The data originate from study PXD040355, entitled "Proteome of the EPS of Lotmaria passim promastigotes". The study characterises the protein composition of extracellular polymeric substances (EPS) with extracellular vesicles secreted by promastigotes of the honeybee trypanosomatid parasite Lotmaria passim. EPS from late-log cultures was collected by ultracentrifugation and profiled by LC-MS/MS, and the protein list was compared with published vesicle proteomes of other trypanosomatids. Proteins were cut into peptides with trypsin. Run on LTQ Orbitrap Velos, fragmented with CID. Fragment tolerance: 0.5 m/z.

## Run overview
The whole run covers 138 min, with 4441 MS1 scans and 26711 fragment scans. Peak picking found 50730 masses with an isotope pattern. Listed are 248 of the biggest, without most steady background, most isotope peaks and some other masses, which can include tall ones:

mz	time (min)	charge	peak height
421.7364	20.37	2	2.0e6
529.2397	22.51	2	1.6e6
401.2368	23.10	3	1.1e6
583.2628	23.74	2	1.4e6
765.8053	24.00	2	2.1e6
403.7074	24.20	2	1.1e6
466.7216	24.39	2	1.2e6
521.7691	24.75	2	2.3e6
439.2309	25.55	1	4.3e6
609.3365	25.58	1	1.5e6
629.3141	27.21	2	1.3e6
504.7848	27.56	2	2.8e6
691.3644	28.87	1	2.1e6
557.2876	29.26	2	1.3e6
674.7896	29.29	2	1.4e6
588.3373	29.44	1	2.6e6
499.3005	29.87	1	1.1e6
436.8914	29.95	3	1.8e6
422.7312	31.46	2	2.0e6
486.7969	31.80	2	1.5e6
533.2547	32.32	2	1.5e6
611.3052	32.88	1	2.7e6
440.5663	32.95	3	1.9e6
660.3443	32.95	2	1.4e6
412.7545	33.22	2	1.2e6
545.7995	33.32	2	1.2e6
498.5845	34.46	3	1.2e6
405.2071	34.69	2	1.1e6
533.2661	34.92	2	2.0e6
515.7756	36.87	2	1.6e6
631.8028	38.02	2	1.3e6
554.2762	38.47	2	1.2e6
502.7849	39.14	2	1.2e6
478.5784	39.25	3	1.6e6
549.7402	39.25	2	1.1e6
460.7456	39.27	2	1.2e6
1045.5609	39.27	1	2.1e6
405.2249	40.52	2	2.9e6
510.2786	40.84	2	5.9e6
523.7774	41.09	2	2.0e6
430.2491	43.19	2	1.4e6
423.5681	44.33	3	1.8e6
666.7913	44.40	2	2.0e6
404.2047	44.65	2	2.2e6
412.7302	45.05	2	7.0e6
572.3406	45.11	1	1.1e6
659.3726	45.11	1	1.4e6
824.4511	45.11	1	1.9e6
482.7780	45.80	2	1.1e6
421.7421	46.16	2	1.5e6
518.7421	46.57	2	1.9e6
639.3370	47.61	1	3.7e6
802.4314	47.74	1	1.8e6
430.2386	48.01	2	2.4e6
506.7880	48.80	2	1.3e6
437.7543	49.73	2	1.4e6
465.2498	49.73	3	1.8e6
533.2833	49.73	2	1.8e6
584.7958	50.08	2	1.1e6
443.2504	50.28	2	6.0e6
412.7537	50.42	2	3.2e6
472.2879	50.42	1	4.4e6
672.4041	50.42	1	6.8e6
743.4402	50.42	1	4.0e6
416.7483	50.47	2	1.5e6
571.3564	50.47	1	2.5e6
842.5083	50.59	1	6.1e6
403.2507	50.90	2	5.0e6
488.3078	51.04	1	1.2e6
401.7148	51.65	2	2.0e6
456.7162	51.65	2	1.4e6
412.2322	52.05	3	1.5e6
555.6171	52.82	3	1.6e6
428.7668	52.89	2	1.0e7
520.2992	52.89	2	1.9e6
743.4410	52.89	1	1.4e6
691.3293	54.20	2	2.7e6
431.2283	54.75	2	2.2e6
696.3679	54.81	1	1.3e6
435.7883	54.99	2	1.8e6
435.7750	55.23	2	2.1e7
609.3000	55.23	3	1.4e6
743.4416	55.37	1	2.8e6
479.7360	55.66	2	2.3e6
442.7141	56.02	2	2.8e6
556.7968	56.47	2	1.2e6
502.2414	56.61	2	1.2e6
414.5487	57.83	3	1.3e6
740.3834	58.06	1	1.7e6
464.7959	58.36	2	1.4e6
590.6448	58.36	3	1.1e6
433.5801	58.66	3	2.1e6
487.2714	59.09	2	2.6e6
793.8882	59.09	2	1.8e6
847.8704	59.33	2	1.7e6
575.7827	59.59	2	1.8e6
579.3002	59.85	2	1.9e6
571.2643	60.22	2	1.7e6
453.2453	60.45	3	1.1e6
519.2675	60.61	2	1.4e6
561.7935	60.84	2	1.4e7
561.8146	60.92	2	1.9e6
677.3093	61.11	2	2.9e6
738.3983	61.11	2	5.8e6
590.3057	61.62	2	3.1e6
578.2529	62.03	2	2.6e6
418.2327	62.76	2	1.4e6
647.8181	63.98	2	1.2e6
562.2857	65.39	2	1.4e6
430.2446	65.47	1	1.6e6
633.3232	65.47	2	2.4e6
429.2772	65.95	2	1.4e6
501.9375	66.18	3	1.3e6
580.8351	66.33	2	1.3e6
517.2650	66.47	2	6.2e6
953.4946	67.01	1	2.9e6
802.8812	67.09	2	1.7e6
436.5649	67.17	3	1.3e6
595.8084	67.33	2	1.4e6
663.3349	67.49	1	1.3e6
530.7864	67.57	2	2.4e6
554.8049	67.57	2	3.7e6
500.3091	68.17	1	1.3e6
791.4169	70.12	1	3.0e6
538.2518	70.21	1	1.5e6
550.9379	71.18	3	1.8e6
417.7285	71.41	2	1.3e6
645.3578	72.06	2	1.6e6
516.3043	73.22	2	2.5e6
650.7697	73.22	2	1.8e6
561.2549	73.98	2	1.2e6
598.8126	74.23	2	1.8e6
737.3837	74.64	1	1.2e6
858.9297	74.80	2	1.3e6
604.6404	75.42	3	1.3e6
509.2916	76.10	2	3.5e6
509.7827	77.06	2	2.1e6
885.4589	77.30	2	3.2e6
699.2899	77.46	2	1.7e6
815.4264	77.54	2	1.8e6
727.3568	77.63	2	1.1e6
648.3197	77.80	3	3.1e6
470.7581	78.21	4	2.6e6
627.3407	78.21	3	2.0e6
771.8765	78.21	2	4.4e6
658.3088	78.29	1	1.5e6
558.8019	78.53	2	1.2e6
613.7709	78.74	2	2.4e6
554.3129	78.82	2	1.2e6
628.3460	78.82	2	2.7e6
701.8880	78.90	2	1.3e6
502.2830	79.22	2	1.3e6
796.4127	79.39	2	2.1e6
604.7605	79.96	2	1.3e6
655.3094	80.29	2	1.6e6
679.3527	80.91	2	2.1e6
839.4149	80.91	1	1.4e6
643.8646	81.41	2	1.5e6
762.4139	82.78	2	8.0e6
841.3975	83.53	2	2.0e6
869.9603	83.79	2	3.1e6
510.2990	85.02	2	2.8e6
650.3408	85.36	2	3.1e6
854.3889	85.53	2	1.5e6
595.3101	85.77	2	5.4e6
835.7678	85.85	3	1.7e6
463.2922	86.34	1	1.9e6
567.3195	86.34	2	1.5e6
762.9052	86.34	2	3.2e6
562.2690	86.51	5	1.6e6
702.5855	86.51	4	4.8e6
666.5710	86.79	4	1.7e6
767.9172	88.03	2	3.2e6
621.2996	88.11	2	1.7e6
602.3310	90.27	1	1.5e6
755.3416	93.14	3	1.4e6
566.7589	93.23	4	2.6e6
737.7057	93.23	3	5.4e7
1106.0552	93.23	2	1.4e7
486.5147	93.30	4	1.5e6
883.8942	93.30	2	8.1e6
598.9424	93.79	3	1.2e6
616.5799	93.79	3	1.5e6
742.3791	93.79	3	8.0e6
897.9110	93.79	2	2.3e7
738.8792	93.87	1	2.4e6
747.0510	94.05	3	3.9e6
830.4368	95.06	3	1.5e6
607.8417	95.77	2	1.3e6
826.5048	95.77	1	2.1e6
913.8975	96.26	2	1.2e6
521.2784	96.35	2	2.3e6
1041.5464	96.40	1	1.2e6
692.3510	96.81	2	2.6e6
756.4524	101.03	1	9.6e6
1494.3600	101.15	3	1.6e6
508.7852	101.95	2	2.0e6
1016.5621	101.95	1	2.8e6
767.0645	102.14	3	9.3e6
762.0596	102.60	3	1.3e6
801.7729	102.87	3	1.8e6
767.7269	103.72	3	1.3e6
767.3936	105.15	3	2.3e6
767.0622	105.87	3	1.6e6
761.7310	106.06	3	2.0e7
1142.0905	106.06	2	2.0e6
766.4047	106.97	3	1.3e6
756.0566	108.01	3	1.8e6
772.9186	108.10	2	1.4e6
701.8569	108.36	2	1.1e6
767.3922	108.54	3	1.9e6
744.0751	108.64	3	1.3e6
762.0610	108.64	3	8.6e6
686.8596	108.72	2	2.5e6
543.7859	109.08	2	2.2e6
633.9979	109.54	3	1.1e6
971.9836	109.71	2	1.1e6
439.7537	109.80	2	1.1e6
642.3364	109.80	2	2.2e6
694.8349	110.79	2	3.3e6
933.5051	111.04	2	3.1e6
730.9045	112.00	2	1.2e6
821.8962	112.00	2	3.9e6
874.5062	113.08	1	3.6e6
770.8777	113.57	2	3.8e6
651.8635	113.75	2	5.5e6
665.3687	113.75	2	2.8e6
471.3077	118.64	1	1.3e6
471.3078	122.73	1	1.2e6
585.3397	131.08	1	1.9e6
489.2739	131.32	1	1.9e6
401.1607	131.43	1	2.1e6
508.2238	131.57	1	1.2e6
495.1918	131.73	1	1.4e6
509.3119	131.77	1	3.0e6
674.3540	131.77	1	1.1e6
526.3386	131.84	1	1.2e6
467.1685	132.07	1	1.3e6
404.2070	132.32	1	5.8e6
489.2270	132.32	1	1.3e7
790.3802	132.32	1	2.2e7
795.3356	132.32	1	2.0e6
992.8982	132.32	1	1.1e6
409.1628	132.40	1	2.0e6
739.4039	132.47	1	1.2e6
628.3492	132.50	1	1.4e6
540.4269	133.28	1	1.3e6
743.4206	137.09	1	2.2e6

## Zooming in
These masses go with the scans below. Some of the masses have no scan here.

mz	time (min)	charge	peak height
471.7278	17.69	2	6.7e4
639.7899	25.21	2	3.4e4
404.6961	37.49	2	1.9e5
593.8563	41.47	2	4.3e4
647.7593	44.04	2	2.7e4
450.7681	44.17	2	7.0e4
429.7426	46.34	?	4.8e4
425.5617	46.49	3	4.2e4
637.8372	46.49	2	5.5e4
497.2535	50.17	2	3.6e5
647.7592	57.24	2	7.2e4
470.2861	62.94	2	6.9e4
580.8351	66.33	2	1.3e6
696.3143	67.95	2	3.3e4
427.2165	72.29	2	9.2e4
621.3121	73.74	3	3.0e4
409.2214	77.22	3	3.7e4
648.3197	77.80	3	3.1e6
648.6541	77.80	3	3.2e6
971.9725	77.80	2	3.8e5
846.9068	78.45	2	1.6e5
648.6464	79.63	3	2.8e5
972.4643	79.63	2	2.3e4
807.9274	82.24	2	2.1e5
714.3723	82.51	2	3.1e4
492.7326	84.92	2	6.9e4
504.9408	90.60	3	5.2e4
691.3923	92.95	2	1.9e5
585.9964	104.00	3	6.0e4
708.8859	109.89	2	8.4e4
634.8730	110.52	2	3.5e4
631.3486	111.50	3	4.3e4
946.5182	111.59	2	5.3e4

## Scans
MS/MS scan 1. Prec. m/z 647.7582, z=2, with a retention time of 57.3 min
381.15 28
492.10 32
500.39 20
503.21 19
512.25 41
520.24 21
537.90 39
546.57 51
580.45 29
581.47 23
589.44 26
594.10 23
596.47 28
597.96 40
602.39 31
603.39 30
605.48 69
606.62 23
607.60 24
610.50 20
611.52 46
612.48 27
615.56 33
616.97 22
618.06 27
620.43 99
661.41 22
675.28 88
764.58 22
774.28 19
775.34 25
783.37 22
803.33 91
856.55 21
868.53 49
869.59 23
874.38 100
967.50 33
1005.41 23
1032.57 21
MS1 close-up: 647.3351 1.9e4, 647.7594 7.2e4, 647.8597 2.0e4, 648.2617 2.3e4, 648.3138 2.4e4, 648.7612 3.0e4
Assignment: DSSMAQYMM(+15.99)SK, probability 85%; DSSMAQYM(+15.99)MSK, probability 15%
These differ only in where the modification sits.
Peak identities, assuming the first:
381.15 28 y3
492.10 32 b5
500.39 20 ?
503.21 19 y8 2+
512.25 41 y4
520.24 21 ?
537.90 39 ?
546.57 51 ?
580.45 29 ?
581.47 23 ?
589.44 26 ?
594.10 23 ?
596.47 28 ?
597.96 40 ?
602.39 31 ?
603.39 30 ?
605.48 69 ?
606.62 23 ?
607.60 24 ?
610.50 20 ?
611.52 46 ?
612.48 27 ?
615.56 33 ?
616.97 22 ?
618.06 27 ?
620.43 99 ?
661.41 22 ?
675.28 88 y5
764.58 22 ?
774.28 19 ?
775.34 25 ?
783.37 22 b7
803.33 91 y6
856.55 21 ?
868.53 49 ?
869.59 23 ?
874.38 100 y7
967.50 33 ?
1005.41 23 y8
1032.57 21 ?

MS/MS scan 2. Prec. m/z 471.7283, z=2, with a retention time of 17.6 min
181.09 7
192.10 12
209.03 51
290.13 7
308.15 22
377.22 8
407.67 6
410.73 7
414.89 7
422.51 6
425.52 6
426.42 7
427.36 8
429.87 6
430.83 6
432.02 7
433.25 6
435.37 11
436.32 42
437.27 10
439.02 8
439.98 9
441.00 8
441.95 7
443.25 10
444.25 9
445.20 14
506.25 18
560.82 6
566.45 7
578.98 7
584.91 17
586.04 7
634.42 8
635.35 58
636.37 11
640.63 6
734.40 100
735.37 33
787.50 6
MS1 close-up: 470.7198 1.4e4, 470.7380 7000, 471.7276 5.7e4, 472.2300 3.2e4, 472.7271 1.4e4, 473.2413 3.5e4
Assignment: AHVEEAMR, probability 99%
Peak identities:
181.09 7 a2
192.10 12 b2-NH3
209.03 51 b2
290.13 7 b3-H2O
308.15 22 b3
377.22 8 y3
407.67 6 ?
410.73 7 ?
414.89 7 ?
422.51 6 ?
425.52 6 ?
426.42 7 ?
427.36 8 y7-H2O 2+
429.87 6 ?
430.83 6 ?
432.02 7 ?
433.25 6 ?
435.37 11 ?
436.32 42 y7 2+
437.27 10 b4
439.02 8 ?
439.98 9 ?
441.00 8 ?
441.95 7 ?
443.25 10 ?
444.25 9 ?
445.20 14 ?
506.25 18 y4
560.82 6 ?
566.45 7 ?
578.98 7 ?
584.91 17 ?
586.04 7 ?
634.42 8 ?
635.35 58 y5
636.37 11 y5 13C
640.63 6 ?
734.40 100 y6
735.37 33 y6 13C
787.50 6 ?

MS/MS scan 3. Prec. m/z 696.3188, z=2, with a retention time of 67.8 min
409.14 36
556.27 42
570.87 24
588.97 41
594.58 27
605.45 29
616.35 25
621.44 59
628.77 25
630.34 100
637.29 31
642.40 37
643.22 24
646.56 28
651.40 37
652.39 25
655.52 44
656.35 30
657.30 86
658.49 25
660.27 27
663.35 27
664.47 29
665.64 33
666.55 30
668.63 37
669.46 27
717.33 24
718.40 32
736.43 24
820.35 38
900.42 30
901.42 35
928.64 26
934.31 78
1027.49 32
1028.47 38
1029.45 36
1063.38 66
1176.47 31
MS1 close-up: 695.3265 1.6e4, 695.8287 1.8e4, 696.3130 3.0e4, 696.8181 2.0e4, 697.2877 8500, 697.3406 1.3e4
Assignment: NTLENYTFSM(+15.99)R, probability 99%
Peak identities:
409.14 36 y3
556.27 42 y4
570.87 24 ?
588.97 41 y9 2+
594.58 27 ?
605.45 29 ?
616.35 25 ?
621.44 59 ?
628.77 25 ?
630.34 100 ?
637.29 31 ?
642.40 37 ?
643.22 24 ?
646.56 28 ?
651.40 37 ?
652.39 25 ?
655.52 44 ?
656.35 30 ?
657.30 86 y5
658.49 25 y5 13C
660.27 27 ?
663.35 27 ?
664.47 29 ?
665.64 33 ?
666.55 30 ?
668.63 37 ?
669.46 27 ?
717.33 24 b6-H2O
718.40 32 ?
736.43 24 ?
820.35 38 y6
900.42 30 ?
901.42 35 ?
928.64 26 ?
934.31 78 y7
1027.49 32 ?
1028.47 38 ?
1029.45 36 ?
1063.38 66 y8
1176.47 31 y9

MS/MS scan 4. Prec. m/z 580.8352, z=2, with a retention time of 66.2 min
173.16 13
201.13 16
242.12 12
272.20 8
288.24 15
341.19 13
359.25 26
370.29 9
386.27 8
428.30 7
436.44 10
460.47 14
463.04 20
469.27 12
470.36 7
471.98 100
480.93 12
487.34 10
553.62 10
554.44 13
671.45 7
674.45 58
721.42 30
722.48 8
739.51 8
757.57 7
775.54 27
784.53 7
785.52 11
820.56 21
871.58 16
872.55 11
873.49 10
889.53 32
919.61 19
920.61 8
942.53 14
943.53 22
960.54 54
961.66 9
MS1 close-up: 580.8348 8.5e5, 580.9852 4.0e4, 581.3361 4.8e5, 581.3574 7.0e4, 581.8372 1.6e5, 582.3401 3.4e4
Assignment: SLANTTTLAIR, probability 99%
Peak identities:
173.16 13 a2
201.13 16 b2
242.12 12 ?
272.20 8 b3
288.24 15 y2
341.19 13 y3-H2O
359.25 26 y3
370.29 9 ?
386.27 8 b4
428.30 7 ?
436.44 10 y8-H2O 2+
460.47 14 ?
463.04 20 ?
469.27 12 b5-H2O
470.36 7 ?
471.98 100 y9-H2O 2+
480.93 12 y9 2+
487.34 10 b5
553.62 10 ?
554.44 13 ?
671.45 7 b7-H2O
674.45 58 y6
721.42 30 ?
722.48 8 ?
739.51 8 ?
757.57 7 y7-H2O
775.54 27 y7
784.53 7 b8-H2O
785.52 11 b8-NH3
820.56 21 ?
871.58 16 y8-H2O
872.55 11 y8-H2O 13C
873.49 10 b9
889.53 32 y8
919.61 19 ?
920.61 8 ?
942.53 14 y9-H2O
943.53 22 y9-NH3
960.54 54 y9
961.66 9 y9 13C

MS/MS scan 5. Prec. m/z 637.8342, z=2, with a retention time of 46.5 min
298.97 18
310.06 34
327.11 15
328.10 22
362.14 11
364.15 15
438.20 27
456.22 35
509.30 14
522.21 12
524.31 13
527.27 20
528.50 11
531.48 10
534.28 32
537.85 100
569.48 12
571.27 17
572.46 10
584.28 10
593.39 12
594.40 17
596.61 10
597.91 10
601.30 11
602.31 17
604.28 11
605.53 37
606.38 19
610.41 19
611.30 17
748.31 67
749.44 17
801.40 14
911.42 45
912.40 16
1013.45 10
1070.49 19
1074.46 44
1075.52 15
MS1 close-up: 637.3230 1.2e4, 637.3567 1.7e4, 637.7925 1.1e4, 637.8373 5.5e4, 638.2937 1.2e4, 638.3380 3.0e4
Assignment: SIYYITGDSKK, probability 99%
Peak identities:
298.97 18 ?
310.06 34 ?
327.11 15 ?
328.10 22 ?
362.14 11 y3
364.15 15 b3
438.20 27 ?
456.22 35 y8 2+
509.30 14 ?
522.21 12 ?
524.31 13 ?
527.27 20 b4
528.50 11 ?
531.48 10 ?
534.28 32 y5
537.85 100 y9 2+
569.48 12 ?
571.27 17 ?
572.46 10 ?
584.28 10 ?
593.39 12 ?
594.40 17 y10 2+
596.61 10 ?
597.91 10 ?
601.30 11 ?
602.31 17 ?
604.28 11 ?
605.53 37 ?
606.38 19 ?
610.41 19 ?
611.30 17 ?
748.31 67 y7
749.44 17 y7 13C
801.40 14 ?
911.42 45 y8
912.40 16 y8 13C
1013.45 10 ?
1070.49 19 ?
1074.46 44 y9
1075.52 15 y9 13C

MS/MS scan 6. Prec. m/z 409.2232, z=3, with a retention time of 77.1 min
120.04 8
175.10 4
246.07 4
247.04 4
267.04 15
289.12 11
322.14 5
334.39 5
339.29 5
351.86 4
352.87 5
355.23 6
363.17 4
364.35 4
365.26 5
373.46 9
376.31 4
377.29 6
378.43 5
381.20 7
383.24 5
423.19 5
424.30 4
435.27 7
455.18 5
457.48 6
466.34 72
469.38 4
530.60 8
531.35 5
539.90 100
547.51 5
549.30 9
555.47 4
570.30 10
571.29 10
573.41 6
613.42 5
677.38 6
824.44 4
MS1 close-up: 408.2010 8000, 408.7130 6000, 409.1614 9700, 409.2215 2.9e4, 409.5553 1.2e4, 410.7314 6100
Assignment: FFRPEFINR, probability 98%
Peak identities:
120.04 8 ?
175.10 4 y1
246.07 4 ?
247.04 4 ?
267.04 15 a2
289.12 11 y2
322.14 5 ?
334.39 5 ?
339.29 5 b5 2+
351.86 4 ?
352.87 5 ?
355.23 6 ?
363.17 4 ?
364.35 4 ?
365.26 5 ?
373.46 9 ?
376.31 4 ?
377.29 6 ?
378.43 5 ?
381.20 7 ?
383.24 5 ?
423.19 5 a3
424.30 4 ?
435.27 7 ?
455.18 5 ?
457.48 6 ?
466.34 72 y7 2+
469.38 4 b7 2+
530.60 8 ?
531.35 5 ?
539.90 100 y8 2+
547.51 5 ?
549.30 9 y4
555.47 4 ?
570.30 10 ?
571.29 10 ?
573.41 6 ?
613.42 5 ?
677.38 6 b5
824.44 4 b6

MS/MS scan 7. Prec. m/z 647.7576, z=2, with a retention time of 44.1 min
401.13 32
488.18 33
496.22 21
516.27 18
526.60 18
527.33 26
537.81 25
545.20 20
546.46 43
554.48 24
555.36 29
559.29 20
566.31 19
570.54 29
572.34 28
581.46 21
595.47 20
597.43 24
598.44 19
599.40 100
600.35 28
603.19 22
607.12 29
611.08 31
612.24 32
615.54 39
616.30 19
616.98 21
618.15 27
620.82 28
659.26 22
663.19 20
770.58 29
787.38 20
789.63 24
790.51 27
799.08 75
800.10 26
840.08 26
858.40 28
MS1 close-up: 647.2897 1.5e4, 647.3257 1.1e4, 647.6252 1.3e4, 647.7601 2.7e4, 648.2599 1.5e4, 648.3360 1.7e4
Assignment: DSSM(+15.99)AQYMMSK, probability 98%
Peak identities:
401.13 32 ?
488.18 33 ?
496.22 21 y4
516.27 18 ?
526.60 18 ?
527.33 26 ?
537.81 25 ?
545.20 20 ?
546.46 43 ?
554.48 24 ?
555.36 29 ?
559.29 20 ?
566.31 19 ?
570.54 29 ?
572.34 28 ?
581.46 21 ?
595.47 20 ?
597.43 24 ?
598.44 19 ?
599.40 100 ?
600.35 28 ?
603.19 22 ?
607.12 29 ?
611.08 31 ?
612.24 32 ?
615.54 39 ?
616.30 19 ?
616.98 21 ?
618.15 27 b6-H2O
620.82 28 ?
659.26 22 y5
663.19 20 ?
770.58 29 ?
787.38 20 y6
789.63 24 ?
790.51 27 ?
799.08 75 b7
800.10 26 b7 13C
840.08 26 ?
858.40 28 y7

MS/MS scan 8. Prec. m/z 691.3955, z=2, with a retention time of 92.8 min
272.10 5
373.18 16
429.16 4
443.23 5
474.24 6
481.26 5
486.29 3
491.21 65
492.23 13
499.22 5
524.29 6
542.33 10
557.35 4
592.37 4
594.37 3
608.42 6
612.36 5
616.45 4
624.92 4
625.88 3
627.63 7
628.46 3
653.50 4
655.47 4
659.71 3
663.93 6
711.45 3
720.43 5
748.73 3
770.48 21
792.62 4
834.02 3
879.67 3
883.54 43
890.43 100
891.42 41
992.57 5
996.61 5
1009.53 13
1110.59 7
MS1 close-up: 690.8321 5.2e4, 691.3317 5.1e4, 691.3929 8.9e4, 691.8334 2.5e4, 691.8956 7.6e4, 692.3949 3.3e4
Assignment: PSNSILVNALTPR, probability 99%
Peak identities:
272.10 5 y2
373.18 16 y3
429.16 4 ?
443.23 5 ?
474.24 6 ?
481.26 5 b5-H2O
486.29 3 y4
491.21 65 ?
492.23 13 ?
499.22 5 b5
524.29 6 ?
542.33 10 y10 2+
557.35 4 y5
592.37 4 ?
594.37 3 b6-H2O
608.42 6 ?
612.36 5 b6
616.45 4 ?
624.92 4 ?
625.88 3 ?
627.63 7 ?
628.46 3 ?
653.50 4 ?
655.47 4 ?
659.71 3 ?
663.93 6 ?
711.45 3 b7
720.43 5 ?
748.73 3 ?
770.48 21 y7
792.62 4 ?
834.02 3 ?
879.67 3 ?
883.54 43 y8
890.43 100 ?
891.42 41 ?
992.57 5 b10-NH3
996.61 5 y9
1009.53 13 b10
1110.59 7 b11

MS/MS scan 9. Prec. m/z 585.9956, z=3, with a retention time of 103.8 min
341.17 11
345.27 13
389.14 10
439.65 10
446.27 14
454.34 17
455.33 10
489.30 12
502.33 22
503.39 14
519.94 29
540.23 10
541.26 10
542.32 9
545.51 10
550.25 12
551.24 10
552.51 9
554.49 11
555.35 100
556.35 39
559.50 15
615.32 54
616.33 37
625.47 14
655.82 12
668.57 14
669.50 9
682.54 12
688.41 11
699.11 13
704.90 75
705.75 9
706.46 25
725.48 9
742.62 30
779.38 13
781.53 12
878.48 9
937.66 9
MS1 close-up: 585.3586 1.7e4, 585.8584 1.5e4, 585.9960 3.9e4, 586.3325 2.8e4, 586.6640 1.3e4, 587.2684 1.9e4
Assignment: LHVVNDSIVYGLTGLR, probability 90%
Peak identities:
341.17 11 ?
345.27 13 y3
389.14 10 ?
439.65 10 b8 2+ or y8 2+
446.27 14 y4
454.34 17 ?
455.33 10 ?
489.30 12 b9 2+
502.33 22 ?
503.39 14 ?
519.94 29 ?
540.23 10 ?
541.26 10 ?
542.32 9 ?
545.51 10 ?
550.25 12 ?
551.24 10 ?
552.51 9 ?
554.49 11 ?
555.35 100 ?
556.35 39 ?
559.50 15 y5
615.32 54 ?
616.33 37 y6
625.47 14 ?
655.82 12 b12 2+
668.57 14 ?
669.50 9 ?
682.54 12 ?
688.41 11 ?
699.11 13 ?
704.90 75 ?
705.75 9 ?
706.46 25 b13 2+
725.48 9 ?
742.62 30 ?
779.38 13 y7
781.53 12 ?
878.48 9 y8 or b8
937.66 9 ?

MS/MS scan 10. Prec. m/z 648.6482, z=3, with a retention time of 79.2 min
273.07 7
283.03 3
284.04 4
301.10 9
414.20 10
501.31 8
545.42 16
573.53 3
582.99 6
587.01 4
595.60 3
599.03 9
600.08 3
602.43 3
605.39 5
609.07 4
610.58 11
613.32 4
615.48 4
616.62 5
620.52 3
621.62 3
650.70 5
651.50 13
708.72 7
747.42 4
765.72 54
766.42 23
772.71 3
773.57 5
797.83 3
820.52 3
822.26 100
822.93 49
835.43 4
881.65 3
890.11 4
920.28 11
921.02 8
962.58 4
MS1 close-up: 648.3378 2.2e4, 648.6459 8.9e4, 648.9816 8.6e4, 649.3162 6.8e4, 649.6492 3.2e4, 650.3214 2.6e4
Assignment: NWINDPN(+0.98)GPYRDPVTGK, probability 85%; something unlisted, probability 15%
Peak identities:
273.07 7 a2
283.03 3 b2-H2O
284.04 4 b2-NH3
301.10 9 b2
414.20 10 b3
501.31 8 y5
545.42 16 y10 2+
573.53 3 ?
582.99 6 ?
587.01 4 ?
595.60 3 ?
599.03 9 ?
600.08 3 ?
602.43 3 ?
605.39 5 ?
609.07 4 ?
610.58 11 ?
613.32 4 ?
615.48 4 ?
616.62 5 ?
620.52 3 ?
621.62 3 ?
650.70 5 ?
651.50 13 y12 2+
708.72 7 ?
747.42 4 ?
765.72 54 y14 2+
766.42 23 ?
772.71 3 ?
773.57 5 ?
797.83 3 ?
820.52 3 b14 2+
822.26 100 y15 2+
822.93 49 ?
835.43 4 ?
881.65 3 ?
890.11 4 ?
920.28 11 ?
921.02 8 ?
962.58 4 ?

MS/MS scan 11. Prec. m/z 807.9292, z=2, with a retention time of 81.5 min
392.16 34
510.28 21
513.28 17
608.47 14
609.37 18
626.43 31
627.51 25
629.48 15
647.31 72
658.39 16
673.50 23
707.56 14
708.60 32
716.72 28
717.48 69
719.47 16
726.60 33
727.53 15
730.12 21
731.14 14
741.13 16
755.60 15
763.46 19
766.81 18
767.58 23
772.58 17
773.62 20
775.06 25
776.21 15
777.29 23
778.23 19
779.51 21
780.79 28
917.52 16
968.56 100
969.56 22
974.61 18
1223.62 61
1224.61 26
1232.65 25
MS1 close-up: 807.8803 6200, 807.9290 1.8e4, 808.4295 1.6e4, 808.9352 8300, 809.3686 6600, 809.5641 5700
Assignment: GVIIGEENRPGTPIY, probability 99%
Peak identities:
392.16 34 y3
510.28 21 ?
513.28 17 ?
608.47 14 ?
609.37 18 ?
626.43 31 ?
627.51 25 ?
629.48 15 ?
647.31 72 y6
658.39 16 ?
673.50 23 y12 2+
707.56 14 ?
708.60 32 ?
716.72 28 ?
717.48 69 b14 2+
719.47 16 ?
726.60 33 ?
727.53 15 ?
730.12 21 y13 2+
731.14 14 ?
741.13 16 ?
755.60 15 ?
763.46 19 ?
766.81 18 ?
767.58 23 ?
772.58 17 ?
773.62 20 ?
775.06 25 ?
776.21 15 ?
777.29 23 ?
778.23 19 ?
779.51 21 y14 2+
780.79 28 ?
917.52 16 y8
968.56 100 b9
969.56 22 b9 13C
974.61 18 ?
1223.62 61 b12
1224.61 26 b12 13C
1232.65 25 y11

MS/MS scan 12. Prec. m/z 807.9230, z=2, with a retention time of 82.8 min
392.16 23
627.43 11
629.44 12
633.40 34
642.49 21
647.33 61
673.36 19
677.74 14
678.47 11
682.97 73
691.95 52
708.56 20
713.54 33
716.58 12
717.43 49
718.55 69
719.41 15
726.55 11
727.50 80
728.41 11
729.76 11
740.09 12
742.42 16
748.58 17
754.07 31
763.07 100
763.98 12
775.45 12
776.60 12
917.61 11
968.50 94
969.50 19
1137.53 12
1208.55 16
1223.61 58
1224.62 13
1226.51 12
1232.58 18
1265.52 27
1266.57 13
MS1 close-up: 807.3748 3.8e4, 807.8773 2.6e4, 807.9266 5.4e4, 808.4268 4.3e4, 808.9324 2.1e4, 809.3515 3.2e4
The same precursor as scan 11. The peaks in common include scan 11's b9, b12, b14 2+, y3, y6, y8, y11 and y12 2+.
Assignment: GVIIGEENRPGTPIY, probability 99%
Peak identities:
392.16 23 y3
627.43 11 ?
629.44 12 ?
633.40 34 ?
642.49 21 ?
647.33 61 y6
673.36 19 y12 2+
677.74 14 ?
678.47 11 ?
682.97 73 ?
691.95 52 ?
708.56 20 ?
713.54 33 ?
716.58 12 ?
717.43 49 b14 2+
718.55 69 ?
719.41 15 ?
726.55 11 ?
727.50 80 ?
728.41 11 ?
729.76 11 ?
740.09 12 ?
742.42 16 ?
748.58 17 ?
754.07 31 ?
763.07 100 ?
763.98 12 ?
775.45 12 ?
776.60 12 ?
917.61 11 y8
968.50 94 b9
969.50 19 b9 13C
1137.53 12 ?
1208.55 16 ?
1223.61 58 b12
1224.62 13 b12 13C
1226.51 12 ?
1232.58 18 y11
1265.52 27 ?
1266.57 13 ?

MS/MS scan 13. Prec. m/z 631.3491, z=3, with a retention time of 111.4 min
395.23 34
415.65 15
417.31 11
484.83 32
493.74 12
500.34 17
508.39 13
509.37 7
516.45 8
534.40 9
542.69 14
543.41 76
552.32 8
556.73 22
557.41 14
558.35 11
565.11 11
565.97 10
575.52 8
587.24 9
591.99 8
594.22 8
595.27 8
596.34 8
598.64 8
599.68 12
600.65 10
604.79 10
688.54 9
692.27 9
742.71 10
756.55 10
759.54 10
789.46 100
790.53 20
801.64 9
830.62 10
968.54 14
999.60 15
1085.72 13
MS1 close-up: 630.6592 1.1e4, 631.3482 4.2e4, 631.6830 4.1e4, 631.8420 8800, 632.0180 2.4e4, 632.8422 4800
Assignment: FAVVSALAASSVPSLVMSR, probability 90%
Peak identities:
395.23 34 y7 2+
415.65 15 b9 2+
417.31 11 b4
484.83 32 ?
493.74 12 ?
500.34 17 ?
508.39 13 ?
509.37 7 ?
516.45 8 ?
534.40 9 ?
542.69 14 ?
543.41 76 b12-H2O 2+
552.32 8 b12 2+
556.73 22 ?
557.41 14 b6-H2O
558.35 11 ?
565.11 11 ?
565.97 10 ?
575.52 8 b6
587.24 9 ?
591.99 8 b13-H2O 2+
594.22 8 ?
595.27 8 ?
596.34 8 ?
598.64 8 ?
599.68 12 ?
600.65 10 ?
604.79 10 ?
688.54 9 b7
692.27 9 y6 or b15-H2O 2+
742.71 10 ?
756.55 10 ?
759.54 10 b8
789.46 100 y7
790.53 20 y7 13C
801.64 9 ?
830.62 10 b9
968.54 14 ?
999.60 15 ?
1085.72 13 ?

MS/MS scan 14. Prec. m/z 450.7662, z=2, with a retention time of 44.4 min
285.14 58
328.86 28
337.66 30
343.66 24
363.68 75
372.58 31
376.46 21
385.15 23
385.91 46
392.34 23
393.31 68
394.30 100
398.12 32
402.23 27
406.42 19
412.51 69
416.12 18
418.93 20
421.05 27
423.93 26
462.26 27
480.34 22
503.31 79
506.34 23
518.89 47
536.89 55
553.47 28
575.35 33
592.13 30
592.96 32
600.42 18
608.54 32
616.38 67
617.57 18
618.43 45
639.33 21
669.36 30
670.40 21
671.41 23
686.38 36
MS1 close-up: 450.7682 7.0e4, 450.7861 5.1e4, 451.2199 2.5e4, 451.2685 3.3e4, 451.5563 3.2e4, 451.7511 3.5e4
Assignment: VGQLTNLR, probability 95%
Peak identities:
285.14 58 b3
328.86 28 ?
337.66 30 ?
343.66 24 ?
363.68 75 ?
372.58 31 ?
376.46 21 ?
385.15 23 ?
385.91 46 ?
392.34 23 ?
393.31 68 ?
394.30 100 ?
398.12 32 ?
402.23 27 y3
406.42 19 ?
412.51 69 ?
416.12 18 ?
418.93 20 ?
421.05 27 ?
423.93 26 ?
462.26 27 ?
480.34 22 ?
503.31 79 y4
506.34 23 ?
518.89 47 ?
536.89 55 ?
553.47 28 ?
575.35 33 ?
592.13 30 ?
592.96 32 ?
600.42 18 ?
608.54 32 ?
616.38 67 y5
617.57 18 y5 13C
618.43 45 ?
639.33 21 ?
669.36 30 ?
670.40 21 ?
671.41 23 ?
686.38 36 ?

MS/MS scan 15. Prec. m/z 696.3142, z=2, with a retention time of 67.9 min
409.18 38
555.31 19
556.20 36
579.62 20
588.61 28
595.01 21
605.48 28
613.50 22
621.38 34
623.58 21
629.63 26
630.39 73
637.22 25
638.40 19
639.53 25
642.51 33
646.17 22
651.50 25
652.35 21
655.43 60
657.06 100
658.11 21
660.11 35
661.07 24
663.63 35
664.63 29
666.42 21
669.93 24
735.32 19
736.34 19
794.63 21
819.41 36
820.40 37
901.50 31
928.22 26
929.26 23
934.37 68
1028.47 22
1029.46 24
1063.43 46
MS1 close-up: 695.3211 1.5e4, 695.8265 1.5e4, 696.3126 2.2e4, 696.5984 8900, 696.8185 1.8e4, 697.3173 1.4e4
Same precursor as scan 3 and at about the same time. The peaks in common include scan 3's y3, y4, y6, y7 and y8.
Assignment: NTLENYTFSM(+15.99)R, probability 99%
Peak identities:
409.18 38 y3
555.31 19 b5-NH3
556.20 36 y4
579.62 20 ?
588.61 28 ?
595.01 21 ?
605.48 28 ?
613.50 22 ?
621.38 34 ?
623.58 21 ?
629.63 26 ?
630.39 73 ?
637.22 25 ?
638.40 19 ?
639.53 25 y10 2+
642.51 33 ?
646.17 22 ?
651.50 25 ?
652.35 21 ?
655.43 60 ?
657.06 100 ?
658.11 21 ?
660.11 35 ?
661.07 24 ?
663.63 35 ?
664.63 29 ?
666.42 21 ?
669.93 24 ?
735.32 19 b6
736.34 19 ?
794.63 21 ?
819.41 36 ?
820.40 37 y6
901.50 31 ?
928.22 26 ?
929.26 23 ?
934.37 68 y7
1028.47 22 ?
1029.46 24 ?
1063.43 46 y8

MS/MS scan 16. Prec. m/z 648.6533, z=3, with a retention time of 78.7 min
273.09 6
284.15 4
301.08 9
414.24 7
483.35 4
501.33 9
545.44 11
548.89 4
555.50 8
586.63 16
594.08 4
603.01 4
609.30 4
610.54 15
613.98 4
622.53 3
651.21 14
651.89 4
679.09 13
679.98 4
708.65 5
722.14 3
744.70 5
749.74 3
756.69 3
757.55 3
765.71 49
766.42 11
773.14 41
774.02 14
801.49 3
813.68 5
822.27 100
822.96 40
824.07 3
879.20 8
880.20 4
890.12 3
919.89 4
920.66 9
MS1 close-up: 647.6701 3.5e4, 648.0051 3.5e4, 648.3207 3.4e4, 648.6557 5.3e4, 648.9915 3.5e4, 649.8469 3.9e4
Same precursor as scan 10. Recurring here: scan 10's b2, b3, y5, y10 2+, y12 2+, y14 2+ and y15 2+.
Assignment: NWINDPN(+0.98)GPYRDPVTGK, probability 80%; NWINDPNGPYRDPVTGK at M+1, probability 10%
Deamidation and a 13C precursor both add about 1 Da.
Peak identities, assuming the first:
273.09 6 a2
284.15 4 b2-NH3
301.08 9 b2
414.24 7 b3
483.35 4 y5-H2O
501.33 9 y5
545.44 11 y10 2+
548.89 4 ?
555.50 8 ?
586.63 16 b10 2+
594.08 4 ?
603.01 4 y11 2+
609.30 4 ?
610.54 15 ?
613.98 4 ?
622.53 3 ?
651.21 14 y12 2+
651.89 4 ?
679.09 13 ?
679.98 4 ?
708.65 5 ?
722.14 3 ?
744.70 5 ?
749.74 3 ?
756.69 3 ?
757.55 3 ?
765.71 49 y14 2+
766.42 11 ?
773.14 41 ?
774.02 14 ?
801.49 3 ?
813.68 5 ?
822.27 100 y15 2+
822.96 40 ?
824.07 3 ?
879.20 8 ?
880.20 4 ?
890.12 3 ?
919.89 4 ?
920.66 9 ?

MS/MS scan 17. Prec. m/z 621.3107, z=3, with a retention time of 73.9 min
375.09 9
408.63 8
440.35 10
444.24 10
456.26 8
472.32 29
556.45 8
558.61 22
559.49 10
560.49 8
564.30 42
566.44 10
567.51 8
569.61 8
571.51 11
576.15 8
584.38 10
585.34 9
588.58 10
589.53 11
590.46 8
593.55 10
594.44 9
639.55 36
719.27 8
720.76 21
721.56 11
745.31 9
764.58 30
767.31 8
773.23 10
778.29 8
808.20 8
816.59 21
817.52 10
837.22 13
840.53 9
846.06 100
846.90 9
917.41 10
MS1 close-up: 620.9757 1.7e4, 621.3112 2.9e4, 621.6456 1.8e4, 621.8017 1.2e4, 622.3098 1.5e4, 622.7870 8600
Assignment: none found

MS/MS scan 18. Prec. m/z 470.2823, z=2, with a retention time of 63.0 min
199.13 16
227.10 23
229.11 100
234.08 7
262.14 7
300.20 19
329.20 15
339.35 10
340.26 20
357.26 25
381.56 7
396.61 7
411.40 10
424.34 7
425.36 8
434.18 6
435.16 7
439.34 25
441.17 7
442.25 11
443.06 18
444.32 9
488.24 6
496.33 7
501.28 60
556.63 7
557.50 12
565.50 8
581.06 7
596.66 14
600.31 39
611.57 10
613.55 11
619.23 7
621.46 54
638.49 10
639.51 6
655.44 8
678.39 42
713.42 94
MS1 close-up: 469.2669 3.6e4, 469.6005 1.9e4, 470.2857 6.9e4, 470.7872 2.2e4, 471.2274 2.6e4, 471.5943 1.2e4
Assignment: IILVGDPGR, probability 98%
Peak identities:
199.13 16 a2
227.10 23 b2
229.11 100 ?
234.08 7 ?
262.14 7 ?
300.20 19 ?
329.20 15 y3
339.35 10 ?
340.26 20 b3
357.26 25 y7 2+
381.56 7 ?
396.61 7 ?
411.40 10 ?
424.34 7 ?
425.36 8 ?
434.18 6 ?
435.16 7 ?
439.34 25 b4
441.17 7 ?
442.25 11 ?
443.06 18 ?
444.32 9 y4
488.24 6 ?
496.33 7 b5
501.28 60 y5
556.63 7 ?
557.50 12 ?
565.50 8 ?
581.06 7 ?
596.66 14 ?
600.31 39 y6
611.57 10 ?
613.55 11 ?
619.23 7 ?
621.46 54 ?
638.49 10 ?
639.51 6 ?
655.44 8 ?
678.39 42 ?
713.42 94 y7

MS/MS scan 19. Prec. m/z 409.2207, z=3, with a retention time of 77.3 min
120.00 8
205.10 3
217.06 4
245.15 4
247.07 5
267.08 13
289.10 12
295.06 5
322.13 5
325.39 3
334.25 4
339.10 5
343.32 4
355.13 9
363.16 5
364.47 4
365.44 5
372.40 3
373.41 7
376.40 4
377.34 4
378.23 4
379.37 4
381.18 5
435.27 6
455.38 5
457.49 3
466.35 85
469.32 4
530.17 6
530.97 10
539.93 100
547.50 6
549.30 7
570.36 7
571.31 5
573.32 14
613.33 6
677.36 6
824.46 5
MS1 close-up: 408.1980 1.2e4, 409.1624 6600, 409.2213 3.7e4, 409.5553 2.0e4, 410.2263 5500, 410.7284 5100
The same precursor as scan 6 and at about the same time. The peaks in common include scan 6's b5, b6, b7 2+, y2, y4, y7 2+ and y8 2+.
Assignment: FFRPEFINR, probability 95%
Peak identities:
120.00 8 ?
205.10 3 ?
217.06 4 ?
245.15 4 ?
247.07 5 ?
267.08 13 a2
289.10 12 y2
295.06 5 b2
322.13 5 ?
325.39 3 ?
334.25 4 ?
339.10 5 ?
343.32 4 ?
355.13 9 ?
363.16 5 ?
364.47 4 ?
365.44 5 ?
372.40 3 ?
373.41 7 ?
376.40 4 ?
377.34 4 ?
378.23 4 ?
379.37 4 ?
381.18 5 ?
435.27 6 ?
455.38 5 ?
457.49 3 ?
466.35 85 y7 2+
469.32 4 b7 2+
530.17 6 ?
530.97 10 y8-H2O 2+
539.93 100 y8 2+
547.50 6 ?
549.30 7 y4
570.36 7 ?
571.31 5 ?
573.32 14 ?
613.33 6 ?
677.36 6 b5
824.46 5 b6

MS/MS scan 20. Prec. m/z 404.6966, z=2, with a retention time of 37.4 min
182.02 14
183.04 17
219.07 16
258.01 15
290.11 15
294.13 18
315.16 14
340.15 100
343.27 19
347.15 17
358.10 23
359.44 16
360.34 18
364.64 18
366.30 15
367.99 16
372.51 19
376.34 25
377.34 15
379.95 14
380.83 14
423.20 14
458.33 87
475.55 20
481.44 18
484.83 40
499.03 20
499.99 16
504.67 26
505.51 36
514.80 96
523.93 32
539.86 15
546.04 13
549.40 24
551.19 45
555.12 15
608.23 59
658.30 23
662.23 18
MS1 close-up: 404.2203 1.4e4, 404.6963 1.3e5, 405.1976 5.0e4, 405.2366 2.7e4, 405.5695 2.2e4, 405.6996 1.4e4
Assignment: (+42.01)-SAGGAEFK, probability 99%
Peak identities:
182.02 14 ?
183.04 17 b2-H2O
219.07 16 ?
258.01 15 b3
290.11 15 ?
294.13 18 y2
315.16 14 b4
340.15 100 y7 2+
343.27 19 ?
347.15 17 ?
358.10 23 ?
359.44 16 ?
360.34 18 ?
364.64 18 ?
366.30 15 ?
367.99 16 ?
372.51 19 ?
376.34 25 ?
377.34 15 ?
379.95 14 ?
380.83 14 ?
423.20 14 y3
458.33 87 ?
475.55 20 ?
481.44 18 ?
484.83 40 ?
499.03 20 ?
499.99 16 ?
504.67 26 ?
505.51 36 ?
514.80 96 ?
523.93 32 ?
539.86 15 ?
546.04 13 ?
549.40 24 ?
551.19 45 y5
555.12 15 ?
608.23 59 y6
658.30 23 ?
662.23 18 b7

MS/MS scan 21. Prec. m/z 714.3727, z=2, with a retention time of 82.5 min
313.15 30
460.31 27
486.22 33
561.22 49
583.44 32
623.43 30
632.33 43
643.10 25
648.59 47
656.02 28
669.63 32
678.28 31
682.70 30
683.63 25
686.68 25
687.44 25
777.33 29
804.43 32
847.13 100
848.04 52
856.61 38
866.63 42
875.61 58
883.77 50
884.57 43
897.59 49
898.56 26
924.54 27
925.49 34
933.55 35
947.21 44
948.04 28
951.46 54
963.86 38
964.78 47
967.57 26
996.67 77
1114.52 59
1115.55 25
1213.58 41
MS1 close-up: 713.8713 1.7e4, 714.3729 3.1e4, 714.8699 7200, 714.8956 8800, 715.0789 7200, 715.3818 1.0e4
Assignment: NVVYFTAATADVR at M+1, probability 99%
Peak identities:
313.15 30 b3
460.31 27 y4
486.22 33 ?
561.22 49 y5
583.44 32 ?
623.43 30 b5
632.33 43 y6
643.10 25 ?
648.59 47 ?
656.02 28 ?
669.63 32 ?
678.28 31 ?
682.70 30 ?
683.63 25 ?
686.68 25 ?
687.44 25 ?
777.33 29 b7-H2O
804.43 32 y8
847.13 100 ?
848.04 52 ?
856.61 38 ?
866.63 42 ?
875.61 58 ?
883.77 50 ?
884.57 43 ?
897.59 49 ?
898.56 26 ?
924.54 27 ?
925.49 34 ?
933.55 35 ?
947.21 44 ?
948.04 28 ?
951.46 54 y9
963.86 38 ?
964.78 47 ?
967.57 26 b9
996.67 77 ?
1114.52 59 y10
1115.55 25 y10 13C
1213.58 41 y11

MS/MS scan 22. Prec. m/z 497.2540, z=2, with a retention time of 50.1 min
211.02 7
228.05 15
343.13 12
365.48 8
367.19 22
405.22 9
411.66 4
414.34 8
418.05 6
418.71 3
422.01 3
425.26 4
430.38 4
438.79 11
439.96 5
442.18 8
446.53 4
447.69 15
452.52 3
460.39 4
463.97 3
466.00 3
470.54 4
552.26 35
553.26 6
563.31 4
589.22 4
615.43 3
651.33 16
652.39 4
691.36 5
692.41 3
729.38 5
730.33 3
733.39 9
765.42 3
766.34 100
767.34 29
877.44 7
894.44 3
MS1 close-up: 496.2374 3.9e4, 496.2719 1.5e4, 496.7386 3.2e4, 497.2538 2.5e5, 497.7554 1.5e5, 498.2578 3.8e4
Assignment: VQDVFTER, probability 95%
Peak identities:
211.02 7 b2-NH3
228.05 15 b2
343.13 12 b3
365.48 8 ?
367.19 22 ?
405.22 9 y3
411.66 4 ?
414.34 8 ?
418.05 6 ?
418.71 3 ?
422.01 3 ?
425.26 4 b4-NH3
430.38 4 ?
438.79 11 y7-H2O 2+
439.96 5 ?
442.18 8 b4
446.53 4 ?
447.69 15 y7 2+
452.52 3 ?
460.39 4 ?
463.97 3 ?
466.00 3 ?
470.54 4 ?
552.26 35 y4
553.26 6 y4 13C
563.31 4 ?
589.22 4 b5
615.43 3 ?
651.33 16 y5
652.39 4 y5 13C
691.36 5 ?
692.41 3 ?
729.38 5 ?
730.33 3 ?
733.39 9 ?
765.42 3 ?
766.34 100 y6
767.34 29 y6 13C
877.44 7 y7-NH3
894.44 3 y7

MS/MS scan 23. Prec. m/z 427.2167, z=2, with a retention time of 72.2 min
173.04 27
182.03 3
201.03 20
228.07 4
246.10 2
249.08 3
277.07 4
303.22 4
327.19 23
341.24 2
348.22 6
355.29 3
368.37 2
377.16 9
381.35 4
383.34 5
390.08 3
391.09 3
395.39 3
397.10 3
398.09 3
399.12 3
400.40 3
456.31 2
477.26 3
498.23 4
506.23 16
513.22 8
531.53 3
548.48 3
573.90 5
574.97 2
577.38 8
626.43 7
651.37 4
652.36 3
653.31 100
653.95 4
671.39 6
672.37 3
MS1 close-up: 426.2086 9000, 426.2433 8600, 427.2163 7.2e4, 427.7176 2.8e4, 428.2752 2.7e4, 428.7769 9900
Assignment: SLFEMAR, probability 95%
Peak identities:
173.04 27 a2
182.03 3 ?
201.03 20 b2
228.07 4 ?
246.10 2 y2
249.08 3 ?
277.07 4 ?
303.22 4 ?
327.19 23 y5 2+
341.24 2 ?
348.22 6 b3
355.29 3 ?
368.37 2 ?
377.16 9 y3
381.35 4 ?
383.34 5 ?
390.08 3 ?
391.09 3 ?
395.39 3 ?
397.10 3 ?
398.09 3 ?
399.12 3 ?
400.40 3 ?
456.31 2 ?
477.26 3 b4
498.23 4 ?
506.23 16 y4
513.22 8 ?
531.53 3 ?
548.48 3 ?
573.90 5 ?
574.97 2 ?
577.38 8 ?
626.43 7 ?
651.37 4 ?
652.36 3 ?
653.31 100 y5
653.95 4 ?
671.39 6 ?
672.37 3 ?

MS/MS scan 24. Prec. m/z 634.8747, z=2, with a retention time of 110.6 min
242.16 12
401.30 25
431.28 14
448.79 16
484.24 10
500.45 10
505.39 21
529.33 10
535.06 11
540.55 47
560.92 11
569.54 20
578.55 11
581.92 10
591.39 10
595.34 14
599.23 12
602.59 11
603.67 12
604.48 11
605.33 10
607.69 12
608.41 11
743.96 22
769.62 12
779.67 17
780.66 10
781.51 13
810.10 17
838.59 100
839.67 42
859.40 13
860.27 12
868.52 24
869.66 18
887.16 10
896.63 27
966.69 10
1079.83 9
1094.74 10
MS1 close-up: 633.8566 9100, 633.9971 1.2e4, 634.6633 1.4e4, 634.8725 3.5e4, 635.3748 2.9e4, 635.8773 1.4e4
Assignment: (+42.01)-M(+15.99)IQPQLVLLR, probability 99%
Peak identities:
242.16 12 ?
401.30 25 y3
431.28 14 b3
448.79 16 ?
484.24 10 ?
500.45 10 y4
505.39 21 ?
529.33 10 ?
535.06 11 ?
540.55 47 y9 2+
560.92 11 ?
569.54 20 ?
578.55 11 ?
581.92 10 ?
591.39 10 ?
595.34 14 ?
599.23 12 ?
602.59 11 ?
603.67 12 ?
604.48 11 ?
605.33 10 ?
607.69 12 ?
608.41 11 ?
743.96 22 ?
769.62 12 ?
779.67 17 ?
780.66 10 ?
781.51 13 ?
810.10 17 ?
838.59 100 y7
839.67 42 y7 13C
859.40 13 ?
860.27 12 ?
868.52 24 b7
869.66 18 ?
887.16 10 ?
896.63 27 ?
966.69 10 y8
1079.83 9 y9
1094.74 10 b9

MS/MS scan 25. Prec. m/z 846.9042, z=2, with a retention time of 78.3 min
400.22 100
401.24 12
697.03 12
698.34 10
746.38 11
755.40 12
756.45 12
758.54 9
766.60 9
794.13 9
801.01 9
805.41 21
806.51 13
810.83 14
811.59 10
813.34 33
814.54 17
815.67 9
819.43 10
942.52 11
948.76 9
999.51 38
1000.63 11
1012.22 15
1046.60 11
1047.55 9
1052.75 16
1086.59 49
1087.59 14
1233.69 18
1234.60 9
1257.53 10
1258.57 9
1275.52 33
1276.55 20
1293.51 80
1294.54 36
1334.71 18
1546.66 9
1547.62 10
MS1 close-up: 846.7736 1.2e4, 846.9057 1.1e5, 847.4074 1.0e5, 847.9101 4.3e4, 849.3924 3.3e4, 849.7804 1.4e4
Assignment: GDSVTFSGEGDQIPGVK, probability 99%
Peak identities:
400.22 100 y4
401.24 12 y4 13C
697.03 12 ?
698.34 10 ?
746.38 11 ?
755.40 12 ?
756.45 12 y7
758.54 9 ?
766.60 9 ?
794.13 9 ?
801.01 9 ?
805.41 21 ?
806.51 13 ?
810.83 14 ?
811.59 10 ?
813.34 33 y8
814.54 17 y8 13C
815.67 9 ?
819.43 10 ?
942.52 11 y9
948.76 9 ?
999.51 38 y10
1000.63 11 y10 13C
1012.22 15 ?
1046.60 11 ?
1047.55 9 ?
1052.75 16 ?
1086.59 49 y11
1087.59 14 y11 13C
1233.69 18 y12
1234.60 9 y12 13C
1257.53 10 ?
1258.57 9 ?
1275.52 33 b13-H2O
1276.55 20 ?
1293.51 80 b13
1294.54 36 b13 13C
1334.71 18 y13
1546.66 9 b16
1547.62 10 b16 13C

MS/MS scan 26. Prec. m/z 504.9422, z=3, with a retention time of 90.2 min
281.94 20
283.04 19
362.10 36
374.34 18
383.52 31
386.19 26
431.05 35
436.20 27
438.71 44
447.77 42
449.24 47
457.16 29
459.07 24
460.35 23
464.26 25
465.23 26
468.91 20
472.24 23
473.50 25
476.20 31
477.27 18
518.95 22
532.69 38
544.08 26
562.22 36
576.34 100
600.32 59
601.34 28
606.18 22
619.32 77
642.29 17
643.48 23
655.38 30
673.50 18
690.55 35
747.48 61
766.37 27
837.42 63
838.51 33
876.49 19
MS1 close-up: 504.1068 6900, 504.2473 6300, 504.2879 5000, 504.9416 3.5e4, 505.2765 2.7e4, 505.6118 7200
Assignment: KGDVTVFFGLSGTGK, probability 99%
Peak identities:
281.94 20 y6 2+
283.04 19 ?
362.10 36 y4
374.34 18 b7 2+
383.52 31 y8 2+
386.19 26 ?
431.05 35 ?
436.20 27 ?
438.71 44 ?
447.77 42 b8 2+
449.24 47 y5
457.16 29 y9 2+
459.07 24 ?
460.35 23 ?
464.26 25 ?
465.23 26 ?
468.91 20 ?
472.24 23 ?
473.50 25 ?
476.20 31 b9 2+
477.27 18 ?
518.95 22 ?
532.69 38 b10 2+
544.08 26 ?
562.22 36 y6
576.34 100 b11 2+
600.32 59 b6
601.34 28 b6 13C
606.18 22 ?
619.32 77 y7
642.29 17 ?
643.48 23 ?
655.38 30 b13 2+
673.50 18 ?
690.55 35 ?
747.48 61 b7
766.37 27 y8
837.42 63 ?
838.51 33 ?
876.49 19 ?

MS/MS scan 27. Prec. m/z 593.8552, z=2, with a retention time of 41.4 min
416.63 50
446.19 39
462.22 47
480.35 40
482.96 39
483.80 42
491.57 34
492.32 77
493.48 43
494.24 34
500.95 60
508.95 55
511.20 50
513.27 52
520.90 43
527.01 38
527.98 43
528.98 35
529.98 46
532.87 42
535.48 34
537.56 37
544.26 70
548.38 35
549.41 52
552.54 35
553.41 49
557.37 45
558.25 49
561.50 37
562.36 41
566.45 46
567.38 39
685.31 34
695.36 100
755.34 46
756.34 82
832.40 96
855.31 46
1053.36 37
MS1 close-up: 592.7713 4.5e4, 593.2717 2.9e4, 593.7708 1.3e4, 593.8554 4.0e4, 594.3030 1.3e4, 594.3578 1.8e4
Assignment: VAALHLAHVGAK, probability 98%
Peak identities:
416.63 50 ?
446.19 39 ?
462.22 47 ?
480.35 40 ?
482.96 39 ?
483.80 42 ?
491.57 34 ?
492.32 77 b5
493.48 43 ?
494.24 34 ?
500.95 60 ?
508.95 55 y10 2+
511.20 50 y5
513.27 52 ?
520.90 43 ?
527.01 38 ?
527.98 43 ?
528.98 35 ?
529.98 46 ?
532.87 42 ?
535.48 34 ?
537.56 37 ?
544.26 70 y11 2+
548.38 35 ?
549.41 52 ?
552.54 35 ?
553.41 49 ?
557.37 45 ?
558.25 49 ?
561.50 37 ?
562.36 41 ?
566.45 46 ?
567.38 39 ?
685.31 34 ?
695.36 100 y7
755.34 46 ?
756.34 82 ?
832.40 96 y8
855.31 46 ?
1053.36 37 ?

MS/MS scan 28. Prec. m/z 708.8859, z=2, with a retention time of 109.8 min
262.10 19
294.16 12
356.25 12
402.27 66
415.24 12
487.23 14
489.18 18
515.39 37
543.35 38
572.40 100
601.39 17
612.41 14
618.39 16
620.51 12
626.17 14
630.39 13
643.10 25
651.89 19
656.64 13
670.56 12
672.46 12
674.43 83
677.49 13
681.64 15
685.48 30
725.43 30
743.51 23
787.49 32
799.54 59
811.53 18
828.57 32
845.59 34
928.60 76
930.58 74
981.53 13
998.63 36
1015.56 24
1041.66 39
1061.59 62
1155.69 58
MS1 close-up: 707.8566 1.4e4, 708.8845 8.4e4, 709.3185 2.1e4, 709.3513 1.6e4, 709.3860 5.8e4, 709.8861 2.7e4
Assignment: NFNLENLGIGGLR, probability 99%
Peak identities:
262.10 19 b2
294.16 12 ?
356.25 12 ?
402.27 66 y4
415.24 12 ?
487.23 14 ?
489.18 18 b4
515.39 37 y5
543.35 38 ?
572.40 100 y6
601.39 17 b5-NH3
612.41 14 ?
618.39 16 b5
620.51 12 ?
626.17 14 ?
630.39 13 ?
643.10 25 y12-H2O 2+
651.89 19 y12 2+
656.64 13 ?
670.56 12 ?
672.46 12 ?
674.43 83 ?
677.49 13 ?
681.64 15 ?
685.48 30 y7
725.43 30 ?
743.51 23 ?
787.49 32 ?
799.54 59 y8
811.53 18 ?
828.57 32 ?
845.59 34 b7
928.60 76 y9
930.58 74 ?
981.53 13 ?
998.63 36 ?
1015.56 24 b9
1041.66 39 y10
1061.59 62 ?
1155.69 58 y11

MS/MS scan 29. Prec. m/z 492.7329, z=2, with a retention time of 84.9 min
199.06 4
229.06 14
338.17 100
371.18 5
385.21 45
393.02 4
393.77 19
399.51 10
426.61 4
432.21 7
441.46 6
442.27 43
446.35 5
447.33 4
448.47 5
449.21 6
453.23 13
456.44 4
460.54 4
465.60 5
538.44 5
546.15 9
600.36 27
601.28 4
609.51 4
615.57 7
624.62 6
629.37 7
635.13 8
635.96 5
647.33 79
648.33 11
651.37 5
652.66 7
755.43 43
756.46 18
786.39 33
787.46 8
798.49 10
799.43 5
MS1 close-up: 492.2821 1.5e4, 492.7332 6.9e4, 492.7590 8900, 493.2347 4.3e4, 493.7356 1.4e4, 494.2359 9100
Assignment: TPWFDYR, probability 98%
Peak identities:
199.06 4 b2
229.06 14 ?
338.17 100 y2
371.18 5 ?
385.21 45 b3
393.02 4 ?
393.77 19 y5 2+
399.51 10 ?
426.61 4 ?
432.21 7 ?
441.46 6 ?
442.27 43 y6 2+
446.35 5 ?
447.33 4 ?
448.47 5 ?
449.21 6 ?
453.23 13 y3
456.44 4 ?
460.54 4 ?
465.60 5 ?
538.44 5 ?
546.15 9 ?
600.36 27 y4
601.28 4 y4 13C
609.51 4 ?
615.57 7 ?
624.62 6 ?
629.37 7 b5-H2O
635.13 8 ?
635.96 5 ?
647.33 79 b5
648.33 11 b5 13C
651.37 5 ?
652.66 7 ?
755.43 43 ?
756.46 18 ?
786.39 33 y5
787.46 8 y5 13C
798.49 10 ?
799.43 5 ?

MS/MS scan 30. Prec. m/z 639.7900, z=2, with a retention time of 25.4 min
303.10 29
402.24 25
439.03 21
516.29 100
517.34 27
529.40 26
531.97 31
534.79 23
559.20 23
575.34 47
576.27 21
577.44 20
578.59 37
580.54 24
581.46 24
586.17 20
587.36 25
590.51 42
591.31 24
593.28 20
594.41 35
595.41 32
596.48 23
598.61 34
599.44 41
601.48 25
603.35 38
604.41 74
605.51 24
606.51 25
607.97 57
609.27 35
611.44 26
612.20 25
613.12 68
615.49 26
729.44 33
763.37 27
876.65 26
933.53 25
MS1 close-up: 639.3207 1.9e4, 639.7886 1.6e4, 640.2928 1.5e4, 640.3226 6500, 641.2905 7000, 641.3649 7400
Assignment: SEEGM(+15.99)NVNVQR, probability 99%
Peak identities:
303.10 29 y2
402.24 25 y3
439.03 21 y7 2+
516.29 100 y4
517.34 27 y4 13C
529.40 26 ?
531.97 31 y9 2+
534.79 23 ?
559.20 23 ?
575.34 47 ?
576.27 21 ?
577.44 20 ?
578.59 37 ?
580.54 24 ?
581.46 24 ?
586.17 20 ?
587.36 25 ?
590.51 42 ?
591.31 24 ?
593.28 20 ?
594.41 35 ?
595.41 32 ?
596.48 23 ?
598.61 34 ?
599.44 41 ?
601.48 25 ?
603.35 38 ?
604.41 74 ?
605.51 24 ?
606.51 25 ?
607.97 57 ?
609.27 35 ?
611.44 26 ?
612.20 25 ?
613.12 68 ?
615.49 26 y5
729.44 33 y6
763.37 27 b7
876.65 26 y7
933.53 25 y8

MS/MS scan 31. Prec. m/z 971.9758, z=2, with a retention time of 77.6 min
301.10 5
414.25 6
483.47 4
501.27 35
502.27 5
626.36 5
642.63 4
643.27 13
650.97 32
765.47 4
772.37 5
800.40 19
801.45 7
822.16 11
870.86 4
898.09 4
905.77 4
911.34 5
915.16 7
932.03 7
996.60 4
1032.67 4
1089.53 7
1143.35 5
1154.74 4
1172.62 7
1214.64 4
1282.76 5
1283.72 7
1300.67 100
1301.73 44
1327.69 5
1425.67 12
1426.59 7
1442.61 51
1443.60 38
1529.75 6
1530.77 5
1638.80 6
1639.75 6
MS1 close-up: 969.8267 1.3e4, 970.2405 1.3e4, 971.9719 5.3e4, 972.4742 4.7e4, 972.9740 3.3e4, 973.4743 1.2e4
Relative to scan 10, the neutral mass is about 0.99 Da lighter. Shared peaks include scan 10's b2, b3, y5, y14 2+ and y15 2+.
Assignment: NWINDPNGPYRDPVTGK, probability 99%
Peak identities:
301.10 5 b2
414.25 6 b3
483.47 4 ?
501.27 35 y5
502.27 5 y5 13C
626.36 5 b5-NH3
642.63 4 ?
643.27 13 b5
650.97 32 y12 2+
765.47 4 y14 2+
772.37 5 y7
800.40 19 ?
801.45 7 ?
822.16 11 y15 2+
870.86 4 ?
898.09 4 ?
905.77 4 ?
911.34 5 b8
915.16 7 y16 2+
932.03 7 ?
996.60 4 ?
1032.67 4 y9
1089.53 7 y10
1143.35 5 ?
1154.74 4 ?
1172.62 7 ?
1214.64 4 ?
1282.76 5 y12-H2O
1283.72 7 y12-NH3
1300.67 100 y12
1301.73 44 y12 13C
1327.69 5 b11
1425.67 12 b12-NH3
1426.59 7 b12-NH3 13C
1442.61 51 b12
1443.60 38 b12 13C
1529.75 6 y14
1530.77 5 y14 13C
1638.80 6 b14
1639.75 6 b14 13C

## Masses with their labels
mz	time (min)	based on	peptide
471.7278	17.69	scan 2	AHVEEAMR
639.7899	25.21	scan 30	SEEGM(+15.99)NVNVQR
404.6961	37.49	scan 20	(+42.01)-SAGGAEFK
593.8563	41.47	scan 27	VAALHLAHVGAK
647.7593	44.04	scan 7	DSSM(+15.99)AQYMMSK
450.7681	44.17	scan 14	VGQLTNLR
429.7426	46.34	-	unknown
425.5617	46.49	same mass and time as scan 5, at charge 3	SIYYITGDSKK
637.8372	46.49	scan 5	SIYYITGDSKK
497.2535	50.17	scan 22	VQDVFTER
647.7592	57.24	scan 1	DSSMAQYMM(+15.99)SK (site uncertain)
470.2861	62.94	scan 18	IILVGDPGR
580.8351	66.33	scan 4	SLANTTTLAIR
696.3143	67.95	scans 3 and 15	NTLENYTFSM(+15.99)R
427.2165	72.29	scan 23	SLFEMAR
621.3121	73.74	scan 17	unknown
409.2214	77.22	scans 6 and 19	FFRPEFINR
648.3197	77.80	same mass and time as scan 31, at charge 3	NWINDPNGPYRDPVTGK
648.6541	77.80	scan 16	NWINDPN(+0.98)GPYRDPVTGK (uncertain)
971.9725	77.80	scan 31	NWINDPNGPYRDPVTGK
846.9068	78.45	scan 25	GDSVTFSGEGDQIPGVK
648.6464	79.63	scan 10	NWINDPN(+0.98)GPYRDPVTGK
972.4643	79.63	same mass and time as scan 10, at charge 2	NWINDPN(+0.98)GPYRDPVTGK
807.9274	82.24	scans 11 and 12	GVIIGEENRPGTPIY
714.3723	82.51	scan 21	NVVYFTAATADVR at M+1
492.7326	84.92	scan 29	TPWFDYR
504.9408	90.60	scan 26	KGDVTVFFGLSGTGK
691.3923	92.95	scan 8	PSNSILVNALTPR
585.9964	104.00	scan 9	LHVVNDSIVYGLTGLR
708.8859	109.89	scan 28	NFNLENLGIGGLR
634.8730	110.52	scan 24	(+42.01)-M(+15.99)IQPQLVLLR
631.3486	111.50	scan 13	FAVVSALAASSVPSLVMSR
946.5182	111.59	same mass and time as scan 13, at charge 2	FAVVSALAASSVPSLVMSR